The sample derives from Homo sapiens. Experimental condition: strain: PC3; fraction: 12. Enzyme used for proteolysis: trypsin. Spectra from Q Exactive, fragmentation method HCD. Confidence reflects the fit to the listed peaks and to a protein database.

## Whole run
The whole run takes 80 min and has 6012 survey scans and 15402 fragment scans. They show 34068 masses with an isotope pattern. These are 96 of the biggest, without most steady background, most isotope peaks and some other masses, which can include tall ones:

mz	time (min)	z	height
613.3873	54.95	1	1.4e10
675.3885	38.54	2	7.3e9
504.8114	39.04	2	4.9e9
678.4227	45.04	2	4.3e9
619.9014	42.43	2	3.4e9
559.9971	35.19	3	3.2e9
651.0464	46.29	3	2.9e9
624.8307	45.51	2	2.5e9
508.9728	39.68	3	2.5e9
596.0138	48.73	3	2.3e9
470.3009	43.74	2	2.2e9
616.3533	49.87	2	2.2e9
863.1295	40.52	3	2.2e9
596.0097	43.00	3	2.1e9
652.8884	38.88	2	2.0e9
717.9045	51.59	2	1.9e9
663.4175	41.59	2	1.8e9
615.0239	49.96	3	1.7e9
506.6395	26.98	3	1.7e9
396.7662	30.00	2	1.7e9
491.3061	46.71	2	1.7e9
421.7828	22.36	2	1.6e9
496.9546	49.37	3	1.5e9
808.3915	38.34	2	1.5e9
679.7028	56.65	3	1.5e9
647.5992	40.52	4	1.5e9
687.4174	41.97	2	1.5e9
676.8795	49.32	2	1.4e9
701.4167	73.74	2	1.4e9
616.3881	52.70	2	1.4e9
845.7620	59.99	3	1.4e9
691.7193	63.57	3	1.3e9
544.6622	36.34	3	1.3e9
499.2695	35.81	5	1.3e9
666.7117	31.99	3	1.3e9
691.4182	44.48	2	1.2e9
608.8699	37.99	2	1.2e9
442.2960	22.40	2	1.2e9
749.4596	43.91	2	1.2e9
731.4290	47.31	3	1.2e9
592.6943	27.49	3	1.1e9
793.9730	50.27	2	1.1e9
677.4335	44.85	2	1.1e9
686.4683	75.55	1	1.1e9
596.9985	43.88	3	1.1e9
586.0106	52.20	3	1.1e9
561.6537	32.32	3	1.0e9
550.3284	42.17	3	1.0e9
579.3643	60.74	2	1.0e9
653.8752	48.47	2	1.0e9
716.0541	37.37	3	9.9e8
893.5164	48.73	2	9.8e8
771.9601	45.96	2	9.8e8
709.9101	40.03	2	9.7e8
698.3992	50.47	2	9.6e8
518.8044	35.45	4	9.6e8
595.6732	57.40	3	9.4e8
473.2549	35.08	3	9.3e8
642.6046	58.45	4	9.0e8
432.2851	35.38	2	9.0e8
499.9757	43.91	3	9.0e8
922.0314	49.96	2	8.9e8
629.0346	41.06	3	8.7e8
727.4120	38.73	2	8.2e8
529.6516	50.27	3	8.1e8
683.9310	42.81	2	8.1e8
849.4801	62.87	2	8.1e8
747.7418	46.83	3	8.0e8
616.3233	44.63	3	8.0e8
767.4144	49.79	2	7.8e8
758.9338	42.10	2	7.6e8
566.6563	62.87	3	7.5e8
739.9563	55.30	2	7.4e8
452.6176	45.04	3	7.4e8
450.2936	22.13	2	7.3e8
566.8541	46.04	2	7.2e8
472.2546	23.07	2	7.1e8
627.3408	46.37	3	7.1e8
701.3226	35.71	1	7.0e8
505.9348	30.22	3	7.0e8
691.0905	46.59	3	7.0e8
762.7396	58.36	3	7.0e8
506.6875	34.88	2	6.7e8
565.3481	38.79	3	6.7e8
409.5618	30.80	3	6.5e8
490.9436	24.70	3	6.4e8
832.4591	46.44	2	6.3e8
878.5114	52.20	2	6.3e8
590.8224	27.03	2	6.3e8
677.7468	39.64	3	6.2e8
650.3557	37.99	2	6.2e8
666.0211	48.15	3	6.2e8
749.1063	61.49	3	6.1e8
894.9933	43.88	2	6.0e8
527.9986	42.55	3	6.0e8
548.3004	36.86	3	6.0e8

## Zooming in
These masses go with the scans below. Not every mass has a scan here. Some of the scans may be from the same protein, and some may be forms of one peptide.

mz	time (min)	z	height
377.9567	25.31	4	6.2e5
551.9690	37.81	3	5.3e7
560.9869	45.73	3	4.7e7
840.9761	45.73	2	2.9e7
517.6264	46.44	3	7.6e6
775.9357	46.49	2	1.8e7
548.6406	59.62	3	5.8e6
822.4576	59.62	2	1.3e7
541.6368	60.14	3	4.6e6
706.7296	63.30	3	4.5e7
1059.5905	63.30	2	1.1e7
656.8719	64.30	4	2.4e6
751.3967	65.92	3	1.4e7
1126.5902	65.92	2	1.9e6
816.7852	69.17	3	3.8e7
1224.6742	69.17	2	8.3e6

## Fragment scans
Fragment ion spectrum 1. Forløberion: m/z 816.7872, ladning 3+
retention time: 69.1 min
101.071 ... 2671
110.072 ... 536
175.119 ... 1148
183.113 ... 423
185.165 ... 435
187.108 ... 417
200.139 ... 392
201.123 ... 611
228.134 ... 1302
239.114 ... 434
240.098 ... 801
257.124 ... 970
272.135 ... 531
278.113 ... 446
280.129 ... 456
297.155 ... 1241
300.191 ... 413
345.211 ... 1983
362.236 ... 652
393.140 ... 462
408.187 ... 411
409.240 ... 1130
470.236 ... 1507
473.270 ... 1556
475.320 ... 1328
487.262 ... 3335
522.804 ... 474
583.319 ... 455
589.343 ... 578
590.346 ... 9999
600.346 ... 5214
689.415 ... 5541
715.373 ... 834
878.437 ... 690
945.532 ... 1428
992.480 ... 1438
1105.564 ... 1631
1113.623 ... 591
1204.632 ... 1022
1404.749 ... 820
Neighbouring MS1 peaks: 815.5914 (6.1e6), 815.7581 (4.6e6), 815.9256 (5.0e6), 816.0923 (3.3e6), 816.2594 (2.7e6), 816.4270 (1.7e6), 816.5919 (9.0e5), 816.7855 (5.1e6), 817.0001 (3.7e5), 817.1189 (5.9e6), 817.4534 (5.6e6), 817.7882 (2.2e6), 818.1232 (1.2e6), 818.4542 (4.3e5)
Peak annotations:
mz,ion
175.119,y1
487.262,y4
600.346,y5
715.373,y6
878.437,y7
992.480,y8
1105.564,y9
1204.632,y10
1404.749,y12
362.236,b1
475.320,b2
590.346,b3
689.415,b4
945.532,b6
272.135,y2-NH3
470.236,y4-NH3
583.319,y5-NH3
1113.623,b8-H2O
183.113,internal SL-H2O
187.108,internal VS
200.139,internal VQ-CO
201.123,internal SL
228.134,internal VQ
257.124,internal QQ
278.113,internal NY
300.191,internal VSL
393.140,internal NYD
101.071,imm Q
Leading candidate: [TMTpro]-GIDVQQVSLVINYDLPTNR
Est. probability: 0.99
Protein: Eukaryotic initiation factor 4A-II (EIF4A2, Q14240) (or a close relative)

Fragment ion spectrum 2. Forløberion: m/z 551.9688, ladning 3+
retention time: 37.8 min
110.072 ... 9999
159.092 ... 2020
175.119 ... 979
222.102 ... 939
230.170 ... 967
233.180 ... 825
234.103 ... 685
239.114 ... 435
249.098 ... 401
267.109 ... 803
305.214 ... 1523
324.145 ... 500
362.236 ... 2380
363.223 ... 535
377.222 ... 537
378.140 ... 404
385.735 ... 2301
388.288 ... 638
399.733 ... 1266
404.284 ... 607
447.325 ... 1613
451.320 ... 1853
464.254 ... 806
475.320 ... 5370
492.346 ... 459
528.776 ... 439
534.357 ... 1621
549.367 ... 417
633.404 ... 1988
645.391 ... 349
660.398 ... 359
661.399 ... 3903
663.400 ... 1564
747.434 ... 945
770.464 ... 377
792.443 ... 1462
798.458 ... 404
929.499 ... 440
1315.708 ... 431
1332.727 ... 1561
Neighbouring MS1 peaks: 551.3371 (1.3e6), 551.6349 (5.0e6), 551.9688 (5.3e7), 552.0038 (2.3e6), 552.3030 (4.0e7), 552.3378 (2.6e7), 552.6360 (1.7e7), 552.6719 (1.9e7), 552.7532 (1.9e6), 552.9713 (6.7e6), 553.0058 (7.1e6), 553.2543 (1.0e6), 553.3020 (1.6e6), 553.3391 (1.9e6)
Peak annotations:
mz,ion
451.320,y1
362.236,b1
475.320,b2
661.399,b3
798.458,b4
399.733,b4++
464.254,b5++
528.776,b6++
534.357,y2-CH4SO
663.400,y3-CH4SO
792.443,y4-CH4SO
929.499,y5-CH4SO
447.325,a2
633.404,a3
770.464,a4
239.114,internal HE-CO
249.098,internal HE-H2O
267.109,internal HE
324.145,internal WH
110.072,imm H
159.092,imm W
305.214,cleaved tag
Leading candidate: [TMTpro]-GLWHEEM[Oxidation]K[TMTpro]
Est. probability: 0.99
Protein: Ribonucleoside-diphosphate reductase large subunit (RRM1, P23921)

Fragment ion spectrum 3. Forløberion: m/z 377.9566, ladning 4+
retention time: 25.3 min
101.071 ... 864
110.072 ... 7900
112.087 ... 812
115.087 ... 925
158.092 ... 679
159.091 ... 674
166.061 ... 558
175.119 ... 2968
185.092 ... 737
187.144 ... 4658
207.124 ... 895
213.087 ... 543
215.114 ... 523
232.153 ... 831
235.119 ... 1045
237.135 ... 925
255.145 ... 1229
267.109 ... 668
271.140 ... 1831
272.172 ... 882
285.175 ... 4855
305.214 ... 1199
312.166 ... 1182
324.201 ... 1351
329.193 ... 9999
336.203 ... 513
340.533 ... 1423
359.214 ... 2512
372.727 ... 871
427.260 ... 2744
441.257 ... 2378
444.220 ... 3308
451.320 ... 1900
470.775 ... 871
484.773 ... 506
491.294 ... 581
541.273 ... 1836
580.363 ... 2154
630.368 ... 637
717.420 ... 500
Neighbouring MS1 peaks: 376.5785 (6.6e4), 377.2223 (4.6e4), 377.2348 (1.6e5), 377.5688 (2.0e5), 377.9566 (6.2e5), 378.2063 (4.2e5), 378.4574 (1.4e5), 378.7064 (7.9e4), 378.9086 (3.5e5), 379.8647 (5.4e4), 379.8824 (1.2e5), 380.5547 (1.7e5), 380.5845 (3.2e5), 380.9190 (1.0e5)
Peak annotations:
mz,ion
175.119,y1
272.172,y2
329.193,y3
444.220,y4
541.273,y5
271.140,y5++
491.294,b1
324.201,b2++
372.727,b3++
441.257,b4++
484.773,b5++
158.092,y1-NH3
255.145,y2-NH3
312.166,y3-NH3
630.368,b2-NH3
185.092,internal SP
207.124,internal PH-CO
213.087,internal PD
235.119,internal PH
110.072,imm H
112.087,imm R-NH3
159.091,imm W
305.214,cleaved tag
Leading candidate: [TMTpro]-WRPHSPDGPR
Est. probability: 0.99
Protein: GRB10-interacting GYF protein 2 (GIGYF2, Q6Y7W6)

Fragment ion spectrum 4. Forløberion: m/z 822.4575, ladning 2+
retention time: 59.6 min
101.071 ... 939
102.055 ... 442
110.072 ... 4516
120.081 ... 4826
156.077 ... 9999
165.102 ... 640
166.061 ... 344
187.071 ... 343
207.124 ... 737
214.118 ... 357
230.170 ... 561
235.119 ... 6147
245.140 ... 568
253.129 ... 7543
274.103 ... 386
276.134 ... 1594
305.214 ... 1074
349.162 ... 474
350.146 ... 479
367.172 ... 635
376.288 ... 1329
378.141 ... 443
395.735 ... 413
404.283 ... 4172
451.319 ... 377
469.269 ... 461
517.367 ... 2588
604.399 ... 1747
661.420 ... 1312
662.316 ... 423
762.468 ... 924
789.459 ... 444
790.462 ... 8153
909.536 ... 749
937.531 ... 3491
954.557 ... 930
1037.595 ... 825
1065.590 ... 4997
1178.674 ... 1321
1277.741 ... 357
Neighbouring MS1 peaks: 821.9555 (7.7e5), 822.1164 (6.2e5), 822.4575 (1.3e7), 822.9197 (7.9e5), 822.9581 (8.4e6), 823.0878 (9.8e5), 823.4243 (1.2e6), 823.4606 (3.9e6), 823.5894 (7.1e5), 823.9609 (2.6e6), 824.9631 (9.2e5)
Peak annotations:
mz,ion
156.077,y1
253.129,y2
367.172,y3
404.283,b1
517.367,b2
604.399,b3
661.420,b4
790.462,b5
937.531,b6
1065.590,b7
1178.674,b8
1277.741,b9
235.119,y2-H2O
349.162,y3-H2O
350.146,y3-NH3
376.288,a1
762.468,a5
909.536,a6
1037.595,a7
187.071,internal GE
214.118,internal VN
274.103,internal SGE
276.134,internal FQ
101.071,imm Q
102.055,imm E
110.072,imm H
120.081,imm F
305.214,cleaved tag
Leading candidate: [TMTpro]-VLSGEFQIVNPH
Est. probability: 0.99
Protein: Ribonucleoside-diphosphate reductase large subunit (RRM1, P23921)

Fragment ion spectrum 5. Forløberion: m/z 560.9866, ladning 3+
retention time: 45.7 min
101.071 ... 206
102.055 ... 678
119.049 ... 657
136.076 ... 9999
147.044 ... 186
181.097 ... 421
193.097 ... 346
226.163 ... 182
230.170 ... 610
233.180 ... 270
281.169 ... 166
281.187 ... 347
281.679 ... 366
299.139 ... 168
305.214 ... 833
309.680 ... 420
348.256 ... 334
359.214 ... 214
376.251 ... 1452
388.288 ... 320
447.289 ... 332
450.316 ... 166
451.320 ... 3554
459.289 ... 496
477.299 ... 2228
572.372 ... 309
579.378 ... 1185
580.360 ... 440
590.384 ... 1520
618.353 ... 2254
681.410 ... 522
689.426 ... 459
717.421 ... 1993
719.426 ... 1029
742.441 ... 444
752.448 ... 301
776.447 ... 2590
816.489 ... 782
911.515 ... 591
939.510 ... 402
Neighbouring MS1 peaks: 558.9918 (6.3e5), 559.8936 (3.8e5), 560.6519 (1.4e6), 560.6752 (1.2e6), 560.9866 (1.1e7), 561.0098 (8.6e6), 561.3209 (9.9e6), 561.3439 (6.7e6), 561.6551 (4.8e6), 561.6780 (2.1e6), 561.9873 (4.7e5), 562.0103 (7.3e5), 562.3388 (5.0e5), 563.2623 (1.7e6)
Peak annotations:
mz,ion
451.320,y1
226.163,y1++
579.378,y2
742.441,y3
376.251,b1
477.299,b2
590.384,b3
719.426,b4
776.447,b5
939.510,b6
281.679,y2-NH3++
459.289,b2-H2O
572.372,b3-H2O
348.256,a1
911.515,a6
101.071,imm Q
102.055,imm E
136.076,imm Y
305.214,cleaved tag
Leading candidate: [TMTpro]-ATIEGYYQK[TMTpro]
Est. probability: 0.99
Protein: Phosphoacetylglucosamine mutase (PGM3, O95394)
Likely also present: [TMTpro]-AANGVVLATEK[TMTpro], 3+, precursor 561.01. Ions: b2 447.289, y2 580.360, b4 618.353, y3 681.410, b5 717.421, y4 752.448, b6 816.489

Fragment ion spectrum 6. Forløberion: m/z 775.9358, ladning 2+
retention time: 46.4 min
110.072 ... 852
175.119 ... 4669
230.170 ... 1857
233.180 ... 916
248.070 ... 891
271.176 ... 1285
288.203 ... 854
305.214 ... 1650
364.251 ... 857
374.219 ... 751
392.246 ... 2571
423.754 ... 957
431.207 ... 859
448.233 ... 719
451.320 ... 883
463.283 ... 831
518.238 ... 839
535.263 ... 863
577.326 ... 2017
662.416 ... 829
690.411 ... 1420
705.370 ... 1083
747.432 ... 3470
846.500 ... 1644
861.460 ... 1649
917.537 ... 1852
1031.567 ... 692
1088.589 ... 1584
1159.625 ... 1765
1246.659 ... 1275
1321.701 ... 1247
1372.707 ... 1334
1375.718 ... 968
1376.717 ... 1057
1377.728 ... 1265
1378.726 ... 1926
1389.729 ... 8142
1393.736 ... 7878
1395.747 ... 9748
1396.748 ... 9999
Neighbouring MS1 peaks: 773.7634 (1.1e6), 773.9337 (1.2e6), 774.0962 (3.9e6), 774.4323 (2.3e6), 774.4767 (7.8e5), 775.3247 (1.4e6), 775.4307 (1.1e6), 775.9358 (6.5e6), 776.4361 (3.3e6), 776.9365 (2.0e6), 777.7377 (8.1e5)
Peak annotations:
mz,ion
175.119,y1
288.203,y2
448.233,y3
535.263,y4
705.370,y6
861.460,y8
1031.567,y10
1088.589,y11
1159.625,y12
392.246,b1
463.283,b2
577.326,b4
690.411,b5
747.432,b6
846.500,b7
917.537,b8
271.176,y2-NH3
431.207,y3-NH3
518.238,y4-NH3
364.251,a1
662.416,a5
305.214,cleaved tag
Leading candidate: [TMTpro]-SAGGIGVAVSC[Carbamidomethyl]IR
Est. probability: 0.99
Protein: Ribonucleoside-diphosphate reductase large subunit (RRM1, P23921)

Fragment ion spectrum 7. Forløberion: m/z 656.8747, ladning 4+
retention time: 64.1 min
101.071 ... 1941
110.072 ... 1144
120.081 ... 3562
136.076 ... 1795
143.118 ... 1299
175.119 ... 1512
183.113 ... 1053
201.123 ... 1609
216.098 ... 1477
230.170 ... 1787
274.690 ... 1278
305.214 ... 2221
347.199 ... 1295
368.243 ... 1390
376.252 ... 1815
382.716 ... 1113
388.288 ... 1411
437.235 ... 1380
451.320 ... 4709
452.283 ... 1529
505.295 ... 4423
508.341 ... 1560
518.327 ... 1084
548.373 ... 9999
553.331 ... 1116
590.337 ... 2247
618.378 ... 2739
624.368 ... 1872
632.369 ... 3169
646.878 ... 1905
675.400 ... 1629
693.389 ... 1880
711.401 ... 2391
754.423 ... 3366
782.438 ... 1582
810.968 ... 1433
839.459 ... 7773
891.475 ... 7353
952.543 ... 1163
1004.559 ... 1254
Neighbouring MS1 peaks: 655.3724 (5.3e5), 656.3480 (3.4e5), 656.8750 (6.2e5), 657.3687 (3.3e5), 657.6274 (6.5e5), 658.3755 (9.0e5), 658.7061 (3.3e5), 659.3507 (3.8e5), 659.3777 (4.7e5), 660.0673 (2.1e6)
Peak annotations:
mz,ion
175.119,y1
368.243,y3++
590.337,y7++
646.878,y8++
754.423,y10++
810.968,y11++
376.252,b1
505.295,b2
618.378,b3
675.400,b4
891.475,b6
1004.559,b7
101.071,imm Q
305.214,cleaved tag
Leading candidate: [TMTpro]-AELGTDLLSQLSLEDQK[TMTpro]R
Est. probability: 0.99
Protein: Structural maintenance of chromosomes protein 3 (SMC3, Q9UQE7)

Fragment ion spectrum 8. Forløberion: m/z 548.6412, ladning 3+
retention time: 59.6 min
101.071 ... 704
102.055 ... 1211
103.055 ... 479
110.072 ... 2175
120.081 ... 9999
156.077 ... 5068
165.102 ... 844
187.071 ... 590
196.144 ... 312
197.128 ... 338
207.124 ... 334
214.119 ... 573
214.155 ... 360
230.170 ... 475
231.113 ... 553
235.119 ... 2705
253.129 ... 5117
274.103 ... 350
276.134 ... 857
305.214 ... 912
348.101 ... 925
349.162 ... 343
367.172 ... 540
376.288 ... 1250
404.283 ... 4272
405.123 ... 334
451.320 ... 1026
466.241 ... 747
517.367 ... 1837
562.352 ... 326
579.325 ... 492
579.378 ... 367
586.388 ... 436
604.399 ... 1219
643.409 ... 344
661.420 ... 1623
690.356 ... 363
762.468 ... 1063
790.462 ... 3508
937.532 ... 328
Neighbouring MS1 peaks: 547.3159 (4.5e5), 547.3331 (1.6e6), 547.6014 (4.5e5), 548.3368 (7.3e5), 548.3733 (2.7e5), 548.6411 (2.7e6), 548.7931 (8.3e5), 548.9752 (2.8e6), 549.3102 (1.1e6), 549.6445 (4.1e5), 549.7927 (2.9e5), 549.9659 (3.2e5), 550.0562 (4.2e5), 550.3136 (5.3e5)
The same neutral mass as scan 4, at another charge and at about the same time. The peaks in common include scan 4's b2, b3, b4, b5, b6, y1, y2 and y3.
Peak annotations:
mz,ion
156.077,y1
253.129,y2
367.172,y3
466.241,y4
579.325,y5
404.283,b1
517.367,b2
604.399,b3
661.420,b4
790.462,b5
937.532,b6
235.119,y2-H2O
349.162,y3-H2O
690.356,y6-NH3
586.388,b3-H2O
643.409,b4-H2O
376.288,a1
762.468,a5
187.071,internal GE
214.119,internal VN
274.103,internal SGE
276.134,internal FQ
101.071,imm Q
102.055,imm E
110.072,imm H
120.081,imm F
305.214,cleaved tag
Leading candidate: [TMTpro]-VLSGEFQIVNPH
Est. probability: 0.99
Protein: Ribonucleoside-diphosphate reductase large subunit (RRM1, P23921)

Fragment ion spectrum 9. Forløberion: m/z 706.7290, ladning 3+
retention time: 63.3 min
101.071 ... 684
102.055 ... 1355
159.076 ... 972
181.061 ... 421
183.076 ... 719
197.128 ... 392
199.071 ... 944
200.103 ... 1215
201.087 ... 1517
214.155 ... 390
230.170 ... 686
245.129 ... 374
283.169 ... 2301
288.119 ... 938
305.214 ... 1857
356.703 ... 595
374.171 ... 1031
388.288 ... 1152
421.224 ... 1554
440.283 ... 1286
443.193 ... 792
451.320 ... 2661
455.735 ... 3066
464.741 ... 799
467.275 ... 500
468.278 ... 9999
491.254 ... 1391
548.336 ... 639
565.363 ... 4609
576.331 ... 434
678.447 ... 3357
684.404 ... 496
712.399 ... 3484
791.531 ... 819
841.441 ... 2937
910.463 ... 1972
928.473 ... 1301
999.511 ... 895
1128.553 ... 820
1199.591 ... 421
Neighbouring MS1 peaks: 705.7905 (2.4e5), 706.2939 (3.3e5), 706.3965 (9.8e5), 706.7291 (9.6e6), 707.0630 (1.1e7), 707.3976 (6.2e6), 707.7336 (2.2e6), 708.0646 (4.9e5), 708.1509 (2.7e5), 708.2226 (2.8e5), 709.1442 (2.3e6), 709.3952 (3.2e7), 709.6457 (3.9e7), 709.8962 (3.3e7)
Peak annotations:
mz,ion
451.320,y1
565.363,y2
678.447,y3
791.531,y4
468.278,b1
712.399,b3
841.441,b4
928.473,b5
999.511,b6
1128.553,b7
1199.591,b8
548.336,y2-NH3
910.463,b5-H2O
440.283,a1
684.404,a3
159.076,internal SA
183.076,internal AE-H2O
200.103,internal AQ
201.087,internal AE
245.129,internal PF
288.119,internal ESA
374.171,internal PFE
101.071,imm Q
102.055,imm E
305.214,cleaved tag
Leading candidate: [TMTpro]-YPFESAEAQLLNK[TMTpro]
Est. probability: 0.99
Protein: Ribonucleoside-diphosphate reductase large subunit (RRM1, P23921)

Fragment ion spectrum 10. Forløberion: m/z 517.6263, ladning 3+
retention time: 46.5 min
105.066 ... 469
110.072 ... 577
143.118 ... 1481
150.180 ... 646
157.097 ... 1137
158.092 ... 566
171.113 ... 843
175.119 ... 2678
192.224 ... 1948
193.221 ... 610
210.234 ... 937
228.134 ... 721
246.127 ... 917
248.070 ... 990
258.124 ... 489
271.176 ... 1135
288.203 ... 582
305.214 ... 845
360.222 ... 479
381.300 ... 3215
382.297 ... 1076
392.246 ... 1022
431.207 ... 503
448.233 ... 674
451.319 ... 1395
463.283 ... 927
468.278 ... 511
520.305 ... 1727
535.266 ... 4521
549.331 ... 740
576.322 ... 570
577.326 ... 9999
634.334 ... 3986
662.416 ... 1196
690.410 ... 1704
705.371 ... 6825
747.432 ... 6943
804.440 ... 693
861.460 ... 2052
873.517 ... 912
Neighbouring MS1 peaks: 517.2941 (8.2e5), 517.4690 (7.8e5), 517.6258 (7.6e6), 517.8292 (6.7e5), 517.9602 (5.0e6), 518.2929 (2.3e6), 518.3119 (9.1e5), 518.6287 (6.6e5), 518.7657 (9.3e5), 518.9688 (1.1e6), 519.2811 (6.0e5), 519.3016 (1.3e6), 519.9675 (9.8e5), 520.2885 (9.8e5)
Same neutral mass as scan 6, at another charge and at about the same time. Shared peaks include scan 6's b5, b6, y1, y2, y3, y4, y6 and y8.
Peak annotations:
mz,ion
175.119,y1
288.203,y2
448.233,y3
535.266,y4
634.334,y5
705.371,y6
804.440,y7
861.460,y8
392.246,b1
463.283,b2
520.305,b3
577.326,b4
690.410,b5
747.432,b6
158.092,y1-NH3
271.176,y2-NH3
431.207,y3-NH3
549.331,a4
662.416,a5
143.118,internal GI-CO
157.097,internal GV
171.113,internal GI
228.134,internal GGI
248.070,internal SC[Carbamidomethyl]
305.214,cleaved tag
Leading candidate: [TMTpro]-SAGGIGVAVSC[Carbamidomethyl]IR
Est. probability: 0.99
Protein: Ribonucleoside-diphosphate reductase large subunit (RRM1, P23921)

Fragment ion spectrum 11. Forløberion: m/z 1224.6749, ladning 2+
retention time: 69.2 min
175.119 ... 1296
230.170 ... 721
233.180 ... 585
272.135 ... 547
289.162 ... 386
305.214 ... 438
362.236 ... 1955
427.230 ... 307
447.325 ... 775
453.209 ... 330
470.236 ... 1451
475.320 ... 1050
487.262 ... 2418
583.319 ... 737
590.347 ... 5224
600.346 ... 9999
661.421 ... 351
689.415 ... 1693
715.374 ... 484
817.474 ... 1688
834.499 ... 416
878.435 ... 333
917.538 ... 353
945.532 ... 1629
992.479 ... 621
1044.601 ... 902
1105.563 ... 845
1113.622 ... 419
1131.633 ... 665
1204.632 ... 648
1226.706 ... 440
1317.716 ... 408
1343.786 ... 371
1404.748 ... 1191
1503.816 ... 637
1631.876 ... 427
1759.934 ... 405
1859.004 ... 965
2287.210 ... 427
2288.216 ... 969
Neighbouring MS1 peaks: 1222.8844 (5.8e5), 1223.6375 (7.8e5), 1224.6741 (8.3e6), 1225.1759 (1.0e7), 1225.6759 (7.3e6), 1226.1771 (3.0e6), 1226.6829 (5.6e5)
The same neutral mass as scan 1, in a different charge state and at about the same time. Shared peaks include scan 1's y4, y5, y6, y7, y8, y9, y10 and y12.
Peak annotations:
mz,ion
175.119,y1
289.162,y2
487.262,y4
600.346,y5
715.374,y6
878.435,y7
992.479,y8
1105.563,y9
1204.632,y10
1317.716,y11
1404.748,y12
1503.816,y13
1631.876,y14
1759.934,y15
1859.004,y16
362.236,b1
475.320,b2
590.347,b3
689.415,b4
817.474,b5
945.532,b6
1044.601,b7
1131.633,b8
1343.786,b10
272.135,y2-NH3
470.236,y4-NH3
583.319,y5-NH3
1113.622,b8-H2O
1226.706,b9-H2O
447.325,a2
661.421,a4
917.538,a6
305.214,cleaved tag
Leading candidate: [TMTpro]-GIDVQQVSLVINYDLPTNR
Est. probability: 0.99
Protein: Eukaryotic initiation factor 4A-II (EIF4A2, Q14240) (or a close relative)

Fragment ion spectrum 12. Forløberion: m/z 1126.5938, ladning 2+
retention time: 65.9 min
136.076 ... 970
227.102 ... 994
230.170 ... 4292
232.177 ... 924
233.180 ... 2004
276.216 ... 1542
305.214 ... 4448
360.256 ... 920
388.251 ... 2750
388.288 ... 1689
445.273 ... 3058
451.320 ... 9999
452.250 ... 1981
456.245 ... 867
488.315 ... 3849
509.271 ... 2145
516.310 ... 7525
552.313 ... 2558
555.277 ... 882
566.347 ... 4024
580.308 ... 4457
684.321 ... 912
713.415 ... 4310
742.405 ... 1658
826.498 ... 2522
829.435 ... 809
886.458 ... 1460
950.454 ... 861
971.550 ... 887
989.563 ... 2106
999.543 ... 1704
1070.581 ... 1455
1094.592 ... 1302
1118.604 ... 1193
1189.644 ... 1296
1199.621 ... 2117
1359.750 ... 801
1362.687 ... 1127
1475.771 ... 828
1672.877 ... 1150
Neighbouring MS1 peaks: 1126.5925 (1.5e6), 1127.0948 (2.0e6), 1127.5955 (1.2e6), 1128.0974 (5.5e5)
Peak annotations:
mz,ion
451.320,y1
566.347,y2
713.415,y3
826.498,y4
989.563,y5
1118.604,y6
1189.644,y7
1359.750,y9
1672.877,y12
452.250,b1
509.271,b2
580.308,b3
950.454,b7
971.550,y5-H2O
445.273,b2-CH4SO
516.310,b3-CH4SO
742.405,b5-CH4SO
829.435,b6-CH4SO
886.458,b7-CH4SO
999.543,b8-CH4SO
1070.581,b9-CH4SO
1199.621,b10-CH4SO
1362.687,b11-CH4SO
1475.771,b12-CH4SO
552.313,a3
1094.592,p-CH4SO++
227.102,internal PE
555.277,internal PESGLA
136.076,imm Y
305.214,cleaved tag
Leading candidate: [TMTpro]-M[Oxidation]GAPESGLAEYLFDK[TMTpro]
Est. probability: 0.99
Protein: Ferritin heavy chain (FTH1, P02794)

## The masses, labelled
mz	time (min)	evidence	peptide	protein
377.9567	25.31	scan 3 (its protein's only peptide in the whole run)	[TMTpro]-WRPHSPDGPR	GIGYF2 (rests on one peptide)
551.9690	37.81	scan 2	[TMTpro]-GLWHEEM[Oxidation]K[TMTpro]	RRM1
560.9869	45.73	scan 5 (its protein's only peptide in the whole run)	[TMTpro]-ATIEGYYQK[TMTpro]	PGM3 (rests on one peptide)
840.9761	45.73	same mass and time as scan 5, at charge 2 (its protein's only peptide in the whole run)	[TMTpro]-ATIEGYYQK[TMTpro]	PGM3 (rests on one peptide)
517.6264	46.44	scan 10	[TMTpro]-SAGGIGVAVSC[Carbamidomethyl]IR	RRM1
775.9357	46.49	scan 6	[TMTpro]-SAGGIGVAVSC[Carbamidomethyl]IR	RRM1
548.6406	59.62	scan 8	[TMTpro]-VLSGEFQIVNPH	RRM1
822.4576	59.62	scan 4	[TMTpro]-VLSGEFQIVNPH	RRM1
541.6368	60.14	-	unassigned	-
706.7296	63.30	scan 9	[TMTpro]-YPFESAEAQLLNK[TMTpro]	RRM1
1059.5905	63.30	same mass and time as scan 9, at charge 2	[TMTpro]-YPFESAEAQLLNK[TMTpro]	RRM1
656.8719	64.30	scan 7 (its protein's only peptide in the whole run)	[TMTpro]-AELGTDLLSQLSLEDQK[TMTpro]R	SMC3 (rests on one peptide)
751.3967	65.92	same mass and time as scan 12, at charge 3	[TMTpro]-M[Oxidation]GAPESGLAEYLFDK[TMTpro]	FTH1
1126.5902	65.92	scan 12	[TMTpro]-M[Oxidation]GAPESGLAEYLFDK[TMTpro]	FTH1
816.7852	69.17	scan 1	[TMTpro]-GIDVQQVSLVINYDLPTNR	EIF4A2 (or a close relative)
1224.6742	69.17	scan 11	[TMTpro]-GIDVQQVSLVINYDLPTNR	EIF4A2 (or a close relative)

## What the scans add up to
- Scans 2, 4, 6, 8, 9 and 10: 4 peptides of Ribonucleoside-diphosphate reductase large subunit (RRM1, P23921). These scans cover residues 244-256, 517-529, 629-640 and 649-656 of its 792 residues.